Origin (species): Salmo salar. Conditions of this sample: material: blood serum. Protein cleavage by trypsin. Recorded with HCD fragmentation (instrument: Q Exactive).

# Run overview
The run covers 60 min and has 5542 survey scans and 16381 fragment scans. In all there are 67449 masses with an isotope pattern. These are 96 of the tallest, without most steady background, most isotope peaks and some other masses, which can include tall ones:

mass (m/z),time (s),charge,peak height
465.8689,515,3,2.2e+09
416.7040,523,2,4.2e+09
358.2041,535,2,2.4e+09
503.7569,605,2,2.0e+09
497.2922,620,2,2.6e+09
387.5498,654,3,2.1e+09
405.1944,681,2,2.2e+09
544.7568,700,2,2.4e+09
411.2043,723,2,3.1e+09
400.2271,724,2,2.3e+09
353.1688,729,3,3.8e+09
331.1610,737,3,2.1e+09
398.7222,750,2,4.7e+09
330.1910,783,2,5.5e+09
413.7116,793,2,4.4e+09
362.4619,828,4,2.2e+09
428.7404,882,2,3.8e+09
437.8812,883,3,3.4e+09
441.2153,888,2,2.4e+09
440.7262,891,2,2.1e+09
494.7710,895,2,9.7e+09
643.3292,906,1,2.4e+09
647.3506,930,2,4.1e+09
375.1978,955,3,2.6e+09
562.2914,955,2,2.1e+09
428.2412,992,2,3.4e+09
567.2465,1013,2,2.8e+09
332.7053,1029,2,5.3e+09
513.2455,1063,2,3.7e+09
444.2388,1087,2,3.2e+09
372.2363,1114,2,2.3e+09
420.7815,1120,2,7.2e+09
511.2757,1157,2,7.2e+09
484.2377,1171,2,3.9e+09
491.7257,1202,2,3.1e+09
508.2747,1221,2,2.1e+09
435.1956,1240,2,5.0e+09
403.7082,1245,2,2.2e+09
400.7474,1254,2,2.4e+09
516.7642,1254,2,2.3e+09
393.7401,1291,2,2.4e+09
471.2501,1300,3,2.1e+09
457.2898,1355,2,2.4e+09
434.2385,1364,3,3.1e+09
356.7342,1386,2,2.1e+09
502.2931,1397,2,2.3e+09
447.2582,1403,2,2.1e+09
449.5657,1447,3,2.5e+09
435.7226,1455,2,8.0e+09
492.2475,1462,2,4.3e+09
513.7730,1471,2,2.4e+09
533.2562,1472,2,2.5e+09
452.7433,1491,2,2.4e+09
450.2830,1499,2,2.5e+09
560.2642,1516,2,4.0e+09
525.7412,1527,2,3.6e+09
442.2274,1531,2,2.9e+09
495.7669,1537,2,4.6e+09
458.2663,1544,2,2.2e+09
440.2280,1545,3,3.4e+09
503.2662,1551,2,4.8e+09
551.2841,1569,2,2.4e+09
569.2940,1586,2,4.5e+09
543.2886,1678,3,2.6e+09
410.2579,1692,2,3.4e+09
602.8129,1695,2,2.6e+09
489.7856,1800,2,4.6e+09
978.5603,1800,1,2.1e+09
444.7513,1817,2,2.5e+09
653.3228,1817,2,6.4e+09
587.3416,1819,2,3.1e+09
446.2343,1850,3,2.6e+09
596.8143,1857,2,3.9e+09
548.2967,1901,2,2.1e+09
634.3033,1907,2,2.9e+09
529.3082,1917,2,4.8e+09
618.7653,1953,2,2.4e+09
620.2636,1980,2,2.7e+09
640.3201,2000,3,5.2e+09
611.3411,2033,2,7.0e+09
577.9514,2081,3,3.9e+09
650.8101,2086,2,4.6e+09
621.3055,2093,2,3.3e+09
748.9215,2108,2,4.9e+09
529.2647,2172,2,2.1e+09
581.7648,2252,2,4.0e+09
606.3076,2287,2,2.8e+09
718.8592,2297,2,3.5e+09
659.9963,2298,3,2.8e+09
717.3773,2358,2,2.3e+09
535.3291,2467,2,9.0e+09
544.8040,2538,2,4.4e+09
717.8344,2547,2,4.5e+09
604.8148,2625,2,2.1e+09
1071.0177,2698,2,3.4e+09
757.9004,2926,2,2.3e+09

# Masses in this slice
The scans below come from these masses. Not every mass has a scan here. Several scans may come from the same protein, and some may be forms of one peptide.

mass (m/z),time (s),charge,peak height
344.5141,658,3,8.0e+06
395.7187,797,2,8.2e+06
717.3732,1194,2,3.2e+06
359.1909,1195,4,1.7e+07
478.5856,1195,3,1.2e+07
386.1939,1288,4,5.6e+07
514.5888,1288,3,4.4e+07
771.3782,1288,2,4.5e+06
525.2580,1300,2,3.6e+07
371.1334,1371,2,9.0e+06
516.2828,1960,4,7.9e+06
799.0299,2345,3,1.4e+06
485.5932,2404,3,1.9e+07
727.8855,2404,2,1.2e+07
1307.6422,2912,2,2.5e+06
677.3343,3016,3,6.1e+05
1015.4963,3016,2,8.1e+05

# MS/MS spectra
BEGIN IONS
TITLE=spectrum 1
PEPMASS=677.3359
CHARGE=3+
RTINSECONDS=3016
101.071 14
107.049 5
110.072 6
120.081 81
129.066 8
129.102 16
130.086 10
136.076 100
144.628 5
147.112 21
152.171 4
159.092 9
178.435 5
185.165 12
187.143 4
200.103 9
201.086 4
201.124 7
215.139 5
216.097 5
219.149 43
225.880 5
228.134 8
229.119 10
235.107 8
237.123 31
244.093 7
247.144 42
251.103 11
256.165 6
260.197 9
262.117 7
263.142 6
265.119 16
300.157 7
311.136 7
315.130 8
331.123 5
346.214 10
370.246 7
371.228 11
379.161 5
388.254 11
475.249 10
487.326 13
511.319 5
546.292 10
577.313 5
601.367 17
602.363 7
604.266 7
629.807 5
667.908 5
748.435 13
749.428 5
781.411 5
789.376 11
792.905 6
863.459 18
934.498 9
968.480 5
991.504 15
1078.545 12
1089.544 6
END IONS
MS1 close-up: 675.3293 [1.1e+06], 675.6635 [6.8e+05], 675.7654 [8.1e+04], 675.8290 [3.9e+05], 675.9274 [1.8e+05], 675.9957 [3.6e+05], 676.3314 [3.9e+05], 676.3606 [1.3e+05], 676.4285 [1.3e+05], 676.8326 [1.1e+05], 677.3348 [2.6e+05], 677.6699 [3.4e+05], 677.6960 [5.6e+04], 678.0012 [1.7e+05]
Peak assignments:
| m/z | ion |
|---|---|
| 101.071 | imm. Q |
| 120.081 | imm. F |
| 129.066 | GA internal |
| 129.102 | y1-H2O |
| 130.086 | y1-NH3 |
| 136.076 | imm. Y |
| 147.112 | y1 |
| 200.103 | AQ internal |
| 201.086 | EA internal |
| 201.124 | VE-CO internal |
| 216.097 | SGA internal |
| 219.149 | a2 |
| 228.134 | VQ internal |
| 229.119 | VE internal |
| 244.093 | QD internal |
| 247.144 | b2 |
| 251.103 | YS internal |
| 260.197 | y2 |
| 262.117 | FN internal |
| 300.157 | VEA internal |
| 315.130 | AQD internal |
| 331.123 | SGAD internal |
| 346.214 | b3 |
| 370.246 | y3-H2O |
| 371.228 | y3-NH3 |
| 379.161 | YSGA internal |
| 388.254 | y3 |
| 475.249 | b4 |
| 487.326 | y4 |
| 546.292 | b5 |
| 601.367 | y5 |
| 748.435 | y6 |
| 789.376 | b7 |
| 863.459 | y7 |
| 934.498 | y8 |
| 1078.545 | y10 |
Best hit: VFVEAQDYSGADFNVQIK
Match confidence: near certain

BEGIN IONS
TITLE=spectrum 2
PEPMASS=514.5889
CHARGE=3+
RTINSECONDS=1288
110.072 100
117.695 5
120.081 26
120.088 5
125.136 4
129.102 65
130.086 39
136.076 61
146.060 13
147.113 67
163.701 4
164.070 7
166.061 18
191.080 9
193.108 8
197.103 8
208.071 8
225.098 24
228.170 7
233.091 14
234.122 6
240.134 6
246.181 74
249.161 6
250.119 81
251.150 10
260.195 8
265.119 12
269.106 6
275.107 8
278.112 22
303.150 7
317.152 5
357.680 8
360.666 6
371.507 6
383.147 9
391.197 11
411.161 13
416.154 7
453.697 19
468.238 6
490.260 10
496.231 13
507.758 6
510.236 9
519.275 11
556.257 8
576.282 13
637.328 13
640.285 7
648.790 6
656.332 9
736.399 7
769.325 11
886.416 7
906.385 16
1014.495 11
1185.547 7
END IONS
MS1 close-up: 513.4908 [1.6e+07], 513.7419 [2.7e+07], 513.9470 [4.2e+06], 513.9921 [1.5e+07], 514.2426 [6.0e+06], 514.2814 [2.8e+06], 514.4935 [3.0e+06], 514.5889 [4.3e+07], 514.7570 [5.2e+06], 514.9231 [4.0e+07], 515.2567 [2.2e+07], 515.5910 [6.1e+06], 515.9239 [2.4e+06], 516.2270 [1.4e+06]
Peak assignments:
| m/z | ion |
|---|---|
| 110.072 | imm. H |
| 129.102 | y1-H2O |
| 130.086 | y1-NH3 |
| 136.076 | imm. Y |
| 147.113 | y1 |
| 197.103 | HS-CO internal |
| 225.098 | HS internal |
| 228.170 | y2-H2O |
| 246.181 | y2 |
| 250.119 | a2 |
| 251.150 | IH internal |
| 269.106 | HM internal |
| 278.112 | b2 |
| 383.147 | HMN internal |
| 391.197 | b3 |
| 411.161 | HSAD internal |
| 496.231 | IHMN internal |
| 507.758 | y9++ |
| 519.275 | y5 |
| 576.282 | y10++ |
| 640.285 | b11-NH3++ |
| 648.790 | b11++ |
| 656.332 | y6 |
| 886.416 | b7 |
| 1014.495 | y9 |
Best hit: NYIHMNIHSADVK
Match confidence: near certain

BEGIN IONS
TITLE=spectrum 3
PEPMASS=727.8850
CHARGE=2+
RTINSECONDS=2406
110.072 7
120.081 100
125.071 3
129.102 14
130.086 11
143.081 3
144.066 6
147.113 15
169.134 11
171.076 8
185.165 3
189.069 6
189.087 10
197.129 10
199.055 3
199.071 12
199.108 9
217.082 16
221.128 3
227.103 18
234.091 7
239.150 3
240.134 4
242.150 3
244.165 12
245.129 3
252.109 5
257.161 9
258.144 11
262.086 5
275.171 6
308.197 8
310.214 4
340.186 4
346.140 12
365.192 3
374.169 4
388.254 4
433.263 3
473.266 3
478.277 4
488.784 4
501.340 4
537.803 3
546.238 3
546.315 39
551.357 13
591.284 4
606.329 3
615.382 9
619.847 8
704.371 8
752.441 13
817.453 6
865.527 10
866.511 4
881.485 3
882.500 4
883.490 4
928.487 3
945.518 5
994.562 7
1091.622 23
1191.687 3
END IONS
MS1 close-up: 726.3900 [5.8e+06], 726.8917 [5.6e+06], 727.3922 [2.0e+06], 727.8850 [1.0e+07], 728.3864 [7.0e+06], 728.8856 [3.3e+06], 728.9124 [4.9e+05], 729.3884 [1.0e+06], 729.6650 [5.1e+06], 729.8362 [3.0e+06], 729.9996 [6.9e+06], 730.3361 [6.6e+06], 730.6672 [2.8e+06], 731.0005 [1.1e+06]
Peak assignments:
| m/z | ion |
|---|---|
| 110.072 | imm. H |
| 120.081 | imm. F |
| 129.102 | y1-H2O |
| 130.086 | y1-NH3 |
| 147.113 | y1 |
| 189.087 | a2 |
| 199.071 | b2-H2O |
| 199.108 | PE-CO internal |
| 217.082 | b2 |
| 227.103 | PE internal |
| 242.150 | LQ internal |
| 245.129 | FP internal |
| 252.109 | HN internal |
| 257.161 | y2-H2O |
| 258.144 | y2-NH3 |
| 275.171 | y2 |
| 340.186 | PEI internal |
| 346.140 | b3-H2O |
| 365.192 | IHN internal |
| 374.169 | FPE internal |
| 388.254 | y3 |
| 433.263 | y7++ |
| 478.277 | IHNL internal |
| 488.784 | y8-H2O++ |
| 501.340 | y4 |
| 537.803 | y9-NH3++ |
| 546.315 | y9++ |
| 591.284 | PEIHN internal |
| 615.382 | y5 |
| 619.847 | y10++ |
| 704.371 | PEIHNL internal |
| 752.441 | y6 |
| 865.527 | y7 |
| 994.562 | y8 |
| 1091.622 | y9 |
Best hit: DTFPEIHNLLQK
Match confidence: near certain

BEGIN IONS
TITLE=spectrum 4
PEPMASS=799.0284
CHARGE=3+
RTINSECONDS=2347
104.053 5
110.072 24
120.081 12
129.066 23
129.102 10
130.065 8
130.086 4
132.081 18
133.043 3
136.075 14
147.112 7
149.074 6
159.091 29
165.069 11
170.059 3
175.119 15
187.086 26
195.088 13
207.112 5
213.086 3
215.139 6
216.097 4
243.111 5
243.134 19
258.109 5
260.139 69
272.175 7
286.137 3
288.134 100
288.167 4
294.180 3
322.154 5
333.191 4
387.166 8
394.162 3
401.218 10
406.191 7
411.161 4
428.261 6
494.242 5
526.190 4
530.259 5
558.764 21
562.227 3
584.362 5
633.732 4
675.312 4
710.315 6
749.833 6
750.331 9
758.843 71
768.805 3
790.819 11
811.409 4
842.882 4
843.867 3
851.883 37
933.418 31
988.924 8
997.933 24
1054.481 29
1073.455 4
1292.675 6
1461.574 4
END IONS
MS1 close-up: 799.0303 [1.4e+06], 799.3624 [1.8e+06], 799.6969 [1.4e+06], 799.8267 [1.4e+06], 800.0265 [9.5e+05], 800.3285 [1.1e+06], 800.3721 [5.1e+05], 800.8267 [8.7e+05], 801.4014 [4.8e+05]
Peak assignments:
| m/z | ion |
|---|---|
| 133.043 | imm. C(cam) |
| 136.075 | imm. Y |
| 159.091 | imm. W |
| 175.119 | y1 |
| 215.139 | IE-CO internal |
| 243.134 | IE internal |
| 260.139 | a2 |
| 286.137 | PTS internal |
| 288.134 | b2 |
| 401.218 | b3 |
| 428.261 | y4 |
| 494.242 | y8++ |
| 530.259 | b4 |
| 558.764 | y9++ |
| 584.362 | y5 |
| 675.312 | b5-H2O |
| 710.315 | y12++ |
| 749.833 | y13-H2O++ |
| 750.331 | y13-NH3++ |
| 758.843 | y13++ |
| 842.882 | y14-H2O++ |
| 851.883 | y14++ |
| 933.418 | y15++ |
| 988.924 | y16-H2O++ |
| 997.933 | y16++ |
| 1054.481 | y17++ |
Best hit: TWIEYWPTSDEC[Carbamidomethyl]NERGPVR
Match confidence: near certain

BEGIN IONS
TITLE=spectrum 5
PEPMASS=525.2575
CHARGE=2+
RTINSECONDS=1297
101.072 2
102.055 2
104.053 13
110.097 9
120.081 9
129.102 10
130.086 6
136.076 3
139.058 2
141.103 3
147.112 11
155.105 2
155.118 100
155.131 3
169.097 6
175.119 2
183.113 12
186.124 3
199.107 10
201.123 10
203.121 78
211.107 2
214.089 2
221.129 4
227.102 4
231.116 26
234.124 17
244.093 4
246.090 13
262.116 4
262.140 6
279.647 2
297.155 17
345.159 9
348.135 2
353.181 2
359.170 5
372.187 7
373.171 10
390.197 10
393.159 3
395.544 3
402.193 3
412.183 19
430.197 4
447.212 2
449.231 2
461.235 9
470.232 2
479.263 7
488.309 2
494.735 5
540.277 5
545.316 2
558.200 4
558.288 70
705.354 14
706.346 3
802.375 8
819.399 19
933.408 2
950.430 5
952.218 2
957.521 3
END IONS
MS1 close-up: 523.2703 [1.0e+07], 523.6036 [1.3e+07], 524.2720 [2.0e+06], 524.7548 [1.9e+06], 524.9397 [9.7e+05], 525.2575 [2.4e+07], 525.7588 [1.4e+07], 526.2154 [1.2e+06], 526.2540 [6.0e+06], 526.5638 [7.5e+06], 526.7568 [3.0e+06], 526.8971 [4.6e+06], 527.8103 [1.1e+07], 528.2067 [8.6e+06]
Peak assignments:
| m/z | ion |
|---|---|
| 101.072 | imm. Q |
| 104.053 | imm. M |
| 120.081 | imm. F |
| 129.102 | y1-H2O |
| 130.086 | y1-NH3 |
| 141.103 | PA-CO internal |
| 147.112 | y1 |
| 169.097 | PA internal |
| 203.121 | a2 |
| 231.116 | b2 |
| 234.124 | NF-CO internal |
| 244.093 | QD internal |
| 246.090 | MN internal |
| 262.116 | NF internal |
| 262.140 | y2 |
| 279.647 | y5++ |
| 297.155 | PAQ internal |
| 345.159 | b3 |
| 353.181 | y6++ |
| 359.170 | NFP internal |
| 372.187 | y3-H2O |
| 373.171 | y3-NH3 |
| 390.197 | y3 |
| 393.159 | MNF internal |
| 412.183 | PAQD internal |
| 461.235 | y4 |
| 540.277 | y5-H2O |
| 558.288 | y5 |
| 705.354 | y6 |
| 802.375 | y7-NH3 |
| 819.399 | y7 |
| 933.408 | y8-NH3 |
| 950.430 | y8 |
Best hit: VMNFPAQDK
Match confidence: near certain

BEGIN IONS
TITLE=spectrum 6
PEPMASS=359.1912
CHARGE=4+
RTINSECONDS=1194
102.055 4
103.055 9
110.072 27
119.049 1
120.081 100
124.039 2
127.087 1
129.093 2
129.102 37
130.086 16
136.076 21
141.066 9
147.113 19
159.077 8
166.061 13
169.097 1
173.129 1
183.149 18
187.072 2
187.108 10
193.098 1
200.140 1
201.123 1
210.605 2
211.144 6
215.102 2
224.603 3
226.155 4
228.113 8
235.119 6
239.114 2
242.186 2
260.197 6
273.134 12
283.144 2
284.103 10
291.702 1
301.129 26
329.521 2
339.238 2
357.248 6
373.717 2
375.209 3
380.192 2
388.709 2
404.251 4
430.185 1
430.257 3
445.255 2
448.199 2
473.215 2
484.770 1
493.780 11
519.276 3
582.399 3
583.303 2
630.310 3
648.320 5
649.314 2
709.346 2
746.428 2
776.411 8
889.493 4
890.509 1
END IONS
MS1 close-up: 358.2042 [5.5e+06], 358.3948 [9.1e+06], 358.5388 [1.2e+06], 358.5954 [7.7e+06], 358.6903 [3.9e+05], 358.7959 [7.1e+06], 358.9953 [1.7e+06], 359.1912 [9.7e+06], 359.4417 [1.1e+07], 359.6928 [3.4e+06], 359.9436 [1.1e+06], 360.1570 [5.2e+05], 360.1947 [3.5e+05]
Peak assignments:
| m/z | ion |
|---|---|
| 102.055 | imm. E |
| 110.072 | imm. H |
| 120.081 | imm. F |
| 129.102 | y1-H2O |
| 130.086 | y1-NH3 |
| 136.076 | imm. Y |
| 147.113 | y1 |
| 173.129 | SL-CO internal |
| 183.149 | PL-CO internal |
| 201.123 | SL internal |
| 211.144 | PL internal |
| 224.603 | b3++ |
| 235.119 | HP internal |
| 242.186 | y2-H2O |
| 260.197 | y2 |
| 273.134 | YH-CO internal |
| 283.144 | a2 |
| 301.129 | YH internal |
| 329.521 | y9+++ |
| 339.238 | PLK internal |
| 375.209 | y10+++ |
| 388.709 | y7++ |
| 404.251 | y4 |
| 430.185 | b3-H2O |
| 445.255 | y8++ |
| 448.199 | b3 |
| 484.770 | y9-H2O++ |
| 493.780 | y9++ |
| 519.276 | y5 |
| 630.310 | y6-H2O |
| 648.320 | y6 |
| 776.411 | y7 |
| 889.493 | y8 |
Best hit: FYHPLKEDGSLK
Match confidence: near certain

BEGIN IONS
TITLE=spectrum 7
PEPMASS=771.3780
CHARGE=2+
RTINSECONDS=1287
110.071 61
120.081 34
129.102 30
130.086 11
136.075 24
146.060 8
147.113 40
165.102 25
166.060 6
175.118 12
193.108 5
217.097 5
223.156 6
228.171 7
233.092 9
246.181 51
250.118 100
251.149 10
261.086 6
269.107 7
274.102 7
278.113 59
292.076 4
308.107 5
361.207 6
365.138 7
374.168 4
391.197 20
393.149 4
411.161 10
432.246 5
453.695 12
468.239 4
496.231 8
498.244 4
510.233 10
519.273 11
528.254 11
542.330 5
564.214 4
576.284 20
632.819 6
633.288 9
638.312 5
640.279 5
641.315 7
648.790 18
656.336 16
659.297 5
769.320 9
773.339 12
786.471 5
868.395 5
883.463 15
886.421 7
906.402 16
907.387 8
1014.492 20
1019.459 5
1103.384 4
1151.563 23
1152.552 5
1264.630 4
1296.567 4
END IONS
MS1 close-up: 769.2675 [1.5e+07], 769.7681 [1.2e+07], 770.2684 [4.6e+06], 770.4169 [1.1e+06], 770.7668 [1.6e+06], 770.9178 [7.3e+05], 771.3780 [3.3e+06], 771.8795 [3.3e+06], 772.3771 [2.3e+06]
The same neutral mass as scan 2, at another charge and at about the same time. Shared peaks include that scan's b7, b11++, y1, y2, y5, y6, y9 and y10++.
Peak assignments:
| m/z | ion |
|---|---|
| 110.071 | imm. H |
| 129.102 | y1-H2O |
| 130.086 | y1-NH3 |
| 136.075 | imm. Y |
| 147.113 | y1 |
| 223.156 | IH-CO internal |
| 228.171 | y2-H2O |
| 246.181 | y2 |
| 250.118 | a2 |
| 251.149 | IH internal |
| 261.086 | b2-NH3 |
| 269.107 | HM internal |
| 274.102 | SAD internal |
| 278.113 | b2 |
| 361.207 | y3 |
| 374.168 | b3-NH3 |
| 391.197 | b3 |
| 411.161 | HSAD internal |
| 432.246 | y4 |
| 496.231 | IHMN internal |
| 519.273 | y5 |
| 528.254 | b4 |
| 576.284 | y10++ |
| 632.819 | y11++ |
| 640.279 | b11-NH3++ |
| 648.790 | b11++ |
| 656.336 | y6 |
| 659.297 | b5 |
| 773.339 | b6 |
| 883.463 | y8 |
| 886.421 | b7 |
| 1014.492 | y9 |
| 1151.563 | y10 |
| 1264.630 | y11 |
| 1296.567 | b11 |
Best hit: NYIHMNIHSADVK
Match confidence: near certain

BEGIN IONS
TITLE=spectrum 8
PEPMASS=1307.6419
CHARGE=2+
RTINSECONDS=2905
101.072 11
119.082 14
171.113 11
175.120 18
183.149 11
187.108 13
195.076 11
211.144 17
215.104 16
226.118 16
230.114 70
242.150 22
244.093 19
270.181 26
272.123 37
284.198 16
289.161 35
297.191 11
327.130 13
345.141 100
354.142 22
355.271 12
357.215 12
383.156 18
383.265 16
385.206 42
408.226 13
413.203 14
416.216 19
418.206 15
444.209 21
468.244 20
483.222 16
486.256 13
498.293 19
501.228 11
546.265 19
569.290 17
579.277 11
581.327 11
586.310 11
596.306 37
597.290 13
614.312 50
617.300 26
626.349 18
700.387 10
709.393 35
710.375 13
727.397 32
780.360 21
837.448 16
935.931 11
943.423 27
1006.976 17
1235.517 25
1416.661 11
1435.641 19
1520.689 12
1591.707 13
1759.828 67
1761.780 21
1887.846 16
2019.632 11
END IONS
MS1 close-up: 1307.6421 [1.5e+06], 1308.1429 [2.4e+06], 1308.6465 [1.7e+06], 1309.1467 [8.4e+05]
Peak assignments:
| m/z | ion |
|---|---|
| 101.072 | imm. Q |
| 171.113 | GL internal |
| 175.120 | y1 |
| 187.108 | DV-CO internal |
| 215.104 | DV internal |
| 226.118 | QP internal |
| 230.114 | b2 |
| 242.150 | LQ internal |
| 244.093 | QD internal |
| 270.181 | VGL internal |
| 272.123 | DVG internal |
| 284.198 | GLL internal |
| 289.161 | y2 |
| 327.130 | b3-H2O |
| 345.141 | b3 |
| 357.215 | GVTV internal |
| 383.265 | VGLL internal |
| 385.206 | DVGL internal |
| 416.216 | a4 |
| 418.206 | y3 |
| 444.209 | b4 |
| 483.222 | b5-H2O |
| 501.228 | b5 |
| 546.265 | y4 |
| 596.306 | b6-H2O |
| 597.290 | b6-NH3 |
| 614.312 | b6 |
| 617.300 | y5 |
| 709.393 | b7-H2O |
| 710.375 | b7-NH3 |
| 727.397 | b7 |
| 780.360 | y6 |
| 837.448 | b8-H2O |
| 935.931 | y16-NH3++ |
| 943.423 | y7 |
| 1235.517 | y9 |
| 1435.641 | y11 |
| 1591.707 | y13 |
| 1759.828 | y15 |
Best hit: TQDVGLLQPAGVTVYEYYAQENR
Match confidence: near certain

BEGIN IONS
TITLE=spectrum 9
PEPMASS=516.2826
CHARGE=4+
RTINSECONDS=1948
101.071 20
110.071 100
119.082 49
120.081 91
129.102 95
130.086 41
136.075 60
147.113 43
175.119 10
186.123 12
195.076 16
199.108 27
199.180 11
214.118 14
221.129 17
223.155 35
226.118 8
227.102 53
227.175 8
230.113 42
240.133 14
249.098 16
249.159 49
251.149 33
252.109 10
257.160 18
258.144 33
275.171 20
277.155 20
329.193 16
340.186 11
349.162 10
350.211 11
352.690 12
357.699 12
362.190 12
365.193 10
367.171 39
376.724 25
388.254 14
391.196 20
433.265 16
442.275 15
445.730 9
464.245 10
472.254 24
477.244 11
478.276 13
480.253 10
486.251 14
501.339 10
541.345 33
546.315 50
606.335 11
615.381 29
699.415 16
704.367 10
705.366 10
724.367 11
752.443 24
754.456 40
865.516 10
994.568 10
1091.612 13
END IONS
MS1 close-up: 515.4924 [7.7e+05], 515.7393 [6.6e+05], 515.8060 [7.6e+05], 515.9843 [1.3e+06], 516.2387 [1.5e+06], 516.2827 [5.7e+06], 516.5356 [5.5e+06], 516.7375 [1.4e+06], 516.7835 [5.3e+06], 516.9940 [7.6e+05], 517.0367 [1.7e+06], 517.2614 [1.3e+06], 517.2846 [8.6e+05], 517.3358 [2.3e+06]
Compared with scan 3, the neutral mass is about 607.35 Da heavier. The peaks in common include that scan's y4, y5, y6, y7, y7++, y8, y9 and y9++.
Peak assignments:
| m/z | ion |
|---|---|
| 101.071 | imm. Q |
| 110.071 | imm. H |
| 120.081 | imm. F |
| 129.102 | y1-H2O |
| 130.086 | y1-NH3 |
| 147.113 | y1 |
| 199.108 | PE-CO internal |
| 199.180 | LL-CO internal |
| 223.155 | HI-CO internal |
| 227.102 | PE internal |
| 227.175 | LL internal |
| 230.113 | b2 |
| 251.149 | HI internal |
| 252.109 | HN internal |
| 257.160 | y2-H2O |
| 258.144 | y2-NH3 |
| 275.171 | y2 |
| 340.186 | PEI internal |
| 349.162 | b3-H2O |
| 362.190 | b6++ |
| 365.193 | IHN internal |
| 367.171 | b3 |
| 376.724 | y6++ |
| 388.254 | y3 |
| 433.265 | y7++ |
| 477.244 | b8-H2O++ |
| 478.276 | IHNL internal |
| 480.253 | b4 |
| 486.251 | b8++ |
| 501.339 | y4 |
| 546.315 | y9++ |
| 615.381 | y5 |
| 704.367 | PEIHNL internal |
| 705.366 | b6-H2O |
| 724.367 | b12++ |
| 752.443 | y6 |
| 865.516 | y7 |
| 994.568 | y8 |
| 1091.612 | y9 |
Best hit: TQHIKDTFPEIHNLLQK
Match confidence: near certain

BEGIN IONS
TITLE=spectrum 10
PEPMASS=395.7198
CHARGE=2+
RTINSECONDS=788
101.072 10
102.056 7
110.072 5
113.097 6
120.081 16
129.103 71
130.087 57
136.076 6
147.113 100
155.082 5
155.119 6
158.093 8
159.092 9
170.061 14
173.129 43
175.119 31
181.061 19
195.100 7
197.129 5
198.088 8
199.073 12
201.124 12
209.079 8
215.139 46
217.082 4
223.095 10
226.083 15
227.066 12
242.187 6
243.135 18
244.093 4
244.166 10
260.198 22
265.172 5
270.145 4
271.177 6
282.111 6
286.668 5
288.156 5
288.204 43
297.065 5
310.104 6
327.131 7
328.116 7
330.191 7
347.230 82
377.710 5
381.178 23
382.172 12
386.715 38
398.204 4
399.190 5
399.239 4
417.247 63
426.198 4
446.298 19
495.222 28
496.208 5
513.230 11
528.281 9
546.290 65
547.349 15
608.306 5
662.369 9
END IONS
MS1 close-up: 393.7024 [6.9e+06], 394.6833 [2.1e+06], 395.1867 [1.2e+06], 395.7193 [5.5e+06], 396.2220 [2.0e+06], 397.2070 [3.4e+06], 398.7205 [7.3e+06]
Peak assignments:
| m/z | ion |
|---|---|
| 101.072 | a1 |
| 129.103 | y1-H2O |
| 130.087 | y1-NH3 |
| 147.113 | y1 |
| 173.129 | TV-CO internal |
| 199.073 | DT-H2O internal |
| 201.124 | TV internal |
| 215.139 | y4-NH3++ |
| 217.082 | DT internal |
| 226.083 | b2-H2O |
| 227.066 | b2-NH3 |
| 242.187 | y2-H2O |
| 244.093 | b2 |
| 260.198 | y2 |
| 265.172 | y5-H2O++ |
| 270.145 | TVS-H2O internal |
| 288.156 | TVS internal |
| 327.131 | b3-H2O |
| 328.116 | b3-NH3 |
| 347.230 | y3 |
| 386.715 | precursor-H2O++ |
| 426.198 | b4-H2O |
| 446.298 | y4 |
| 513.230 | b5-H2O |
| 547.349 | y5 |
| 662.369 | y6 |
Best hit: QDTVSLK
Match confidence: near certain

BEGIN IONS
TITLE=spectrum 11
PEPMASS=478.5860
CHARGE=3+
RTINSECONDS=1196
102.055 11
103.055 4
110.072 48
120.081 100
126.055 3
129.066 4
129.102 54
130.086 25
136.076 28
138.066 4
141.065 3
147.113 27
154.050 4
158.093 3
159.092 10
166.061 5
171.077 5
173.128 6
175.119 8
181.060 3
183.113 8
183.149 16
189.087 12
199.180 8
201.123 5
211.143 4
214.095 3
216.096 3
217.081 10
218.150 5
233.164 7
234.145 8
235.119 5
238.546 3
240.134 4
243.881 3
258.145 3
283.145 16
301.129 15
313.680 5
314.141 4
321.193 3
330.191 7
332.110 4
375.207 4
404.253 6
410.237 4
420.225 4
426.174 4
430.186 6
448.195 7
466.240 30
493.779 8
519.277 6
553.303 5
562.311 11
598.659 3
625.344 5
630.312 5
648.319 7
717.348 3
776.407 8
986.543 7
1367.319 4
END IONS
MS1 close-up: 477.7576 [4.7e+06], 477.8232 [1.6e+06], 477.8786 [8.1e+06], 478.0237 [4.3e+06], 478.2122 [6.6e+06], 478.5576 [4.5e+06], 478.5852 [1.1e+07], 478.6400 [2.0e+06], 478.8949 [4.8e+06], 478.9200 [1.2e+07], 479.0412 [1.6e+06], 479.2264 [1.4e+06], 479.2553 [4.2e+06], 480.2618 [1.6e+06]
Same neutral mass as scan 6, in a different charge state and at about the same time. Shared peaks include that scan's b3, y1, y4, y5, y6, y7, y9++ and y10+++.
Peak assignments:
| m/z | ion |
|---|---|
| 102.055 | imm. E |
| 110.072 | imm. H |
| 120.081 | imm. F |
| 129.102 | y1-H2O |
| 130.086 | y1-NH3 |
| 136.076 | imm. Y |
| 147.113 | y1 |
| 173.128 | SL-CO internal |
| 183.113 | SL-H2O internal |
| 183.149 | PL-CO internal |
| 201.123 | SL internal |
| 211.143 | PL internal |
| 235.119 | HP internal |
| 240.134 | KE-H2O internal |
| 258.145 | KE internal |
| 283.145 | a2 |
| 301.129 | YH internal |
| 375.207 | y10+++ |
| 404.253 | y4 |
| 430.186 | b3-H2O |
| 448.195 | b3 |
| 493.779 | y9++ |
| 519.277 | y5 |
| 553.303 | y10-H2O++ |
| 562.311 | y10++ |
| 630.312 | y6-H2O |
| 648.319 | y6 |
| 776.407 | y7 |
| 986.543 | y9 |
Best hit: FYHPLKEDGSLK
Match confidence: near certain

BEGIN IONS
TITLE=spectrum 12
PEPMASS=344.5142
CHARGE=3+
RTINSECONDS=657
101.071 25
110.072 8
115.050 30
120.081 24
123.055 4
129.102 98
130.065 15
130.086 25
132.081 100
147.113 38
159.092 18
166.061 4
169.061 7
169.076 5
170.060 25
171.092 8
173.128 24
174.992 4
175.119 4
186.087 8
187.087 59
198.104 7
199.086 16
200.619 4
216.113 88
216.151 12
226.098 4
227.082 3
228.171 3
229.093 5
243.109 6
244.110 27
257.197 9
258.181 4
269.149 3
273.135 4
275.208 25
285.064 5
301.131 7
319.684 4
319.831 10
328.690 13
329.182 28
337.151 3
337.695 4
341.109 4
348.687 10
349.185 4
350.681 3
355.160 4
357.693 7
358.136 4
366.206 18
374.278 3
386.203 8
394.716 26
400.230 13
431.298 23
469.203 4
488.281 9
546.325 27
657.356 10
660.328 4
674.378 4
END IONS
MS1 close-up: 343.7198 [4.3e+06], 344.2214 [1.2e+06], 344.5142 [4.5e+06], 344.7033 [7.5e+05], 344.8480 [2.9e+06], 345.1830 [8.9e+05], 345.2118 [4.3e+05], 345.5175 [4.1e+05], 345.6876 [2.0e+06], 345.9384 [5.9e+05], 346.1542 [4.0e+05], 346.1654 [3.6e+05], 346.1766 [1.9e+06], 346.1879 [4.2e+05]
Peak assignments:
| m/z | ion |
|---|---|
| 101.071 | imm. Q |
| 115.050 | GG internal |
| 129.102 | y1-H2O |
| 130.086 | y1-NH3 |
| 147.113 | y1 |
| 159.092 | imm. W |
| 186.087 | GQ internal |
| 216.113 | a2 |
| 216.151 | y4++ |
| 226.098 | b2-H2O |
| 228.171 | VK internal |
| 243.109 | GGQ internal |
| 244.110 | b2 |
| 257.197 | y2-H2O |
| 258.181 | y2-NH3 |
| 273.135 | a3 |
| 275.208 | y2 |
| 301.131 | b3 |
| 328.690 | y6-H2O++ |
| 329.182 | y6-NH3++ |
| 337.695 | y6++ |
| 357.693 | y7-NH3++ |
| 358.136 | GGQD internal |
| 366.206 | y7++ |
| 374.278 | y3 |
| 386.203 | y8-NH3++ |
| 394.716 | y8++ |
| 431.298 | y4 |
| 546.325 | y5 |
| 657.356 | y6-NH3 |
| 674.378 | y6 |
Best hit: GWGGQDGVKK
Match confidence: near certain

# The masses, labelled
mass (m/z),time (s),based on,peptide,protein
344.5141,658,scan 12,GWGGQDGVKK,LOW QUALITY PROTEIN: complement C3 (A0A1S3PMF1)
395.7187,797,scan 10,QDTVSLK,LOW QUALITY PROTEIN: complement C3 (A0A1S3PMF1)
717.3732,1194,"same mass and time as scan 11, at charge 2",FYHPLKEDGSLK,LOW QUALITY PROTEIN: complement C3 (A0A1S3PMF1)
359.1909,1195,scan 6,FYHPLKEDGSLK,LOW QUALITY PROTEIN: complement C3 (A0A1S3PMF1)
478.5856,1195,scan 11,FYHPLKEDGSLK,LOW QUALITY PROTEIN: complement C3 (A0A1S3PMF1)
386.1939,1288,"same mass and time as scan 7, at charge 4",NYIHMNIHSADVK,LOW QUALITY PROTEIN: complement C3 (A0A1S3PMF1)
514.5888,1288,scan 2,NYIHMNIHSADVK,LOW QUALITY PROTEIN: complement C3 (A0A1S3PMF1)
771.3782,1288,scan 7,NYIHMNIHSADVK,LOW QUALITY PROTEIN: complement C3 (A0A1S3PMF1)
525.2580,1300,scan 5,VMNFPAQDK,LOW QUALITY PROTEIN: complement C3 (A0A1S3PMF1)
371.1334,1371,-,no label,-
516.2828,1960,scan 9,TQHIKDTFPEIHNLLQK,LOW QUALITY PROTEIN: complement C3 (A0A1S3PMF1)
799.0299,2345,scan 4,TWIEYWPTSDEC[Carbamidomethyl]NERGPVR,LOW QUALITY PROTEIN: complement C3 (A0A1S3PMF1)
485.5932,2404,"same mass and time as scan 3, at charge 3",DTFPEIHNLLQK,LOW QUALITY PROTEIN: complement C3 (A0A1S3PMF1)
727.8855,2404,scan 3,DTFPEIHNLLQK,LOW QUALITY PROTEIN: complement C3 (A0A1S3PMF1)
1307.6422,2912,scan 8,TQDVGLLQPAGVTVYEYYAQENR,LOW QUALITY PROTEIN: complement C3 (A0A1S3PMF1)
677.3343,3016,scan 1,VFVEAQDYSGADFNVQIK,LOW QUALITY PROTEIN: complement C3 (A0A1S3PMF1)
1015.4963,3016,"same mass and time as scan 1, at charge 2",VFVEAQDYSGADFNVQIK,LOW QUALITY PROTEIN: complement C3 (A0A1S3PMF1)

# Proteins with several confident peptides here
- Scans 1, 2, 3, 4, 5, 6, 7, 8, 9, 10, 11 and 12: 10 peptides of LOW QUALITY PROTEIN: complement C3 (LOC106586139, A0A1S3PMF1). These scans cover residues 41-67, 302-318, 451-463, 906-915, 1358-1364, 1452-1474, 1478-1489 and 1611-1629 of its 1649 residues.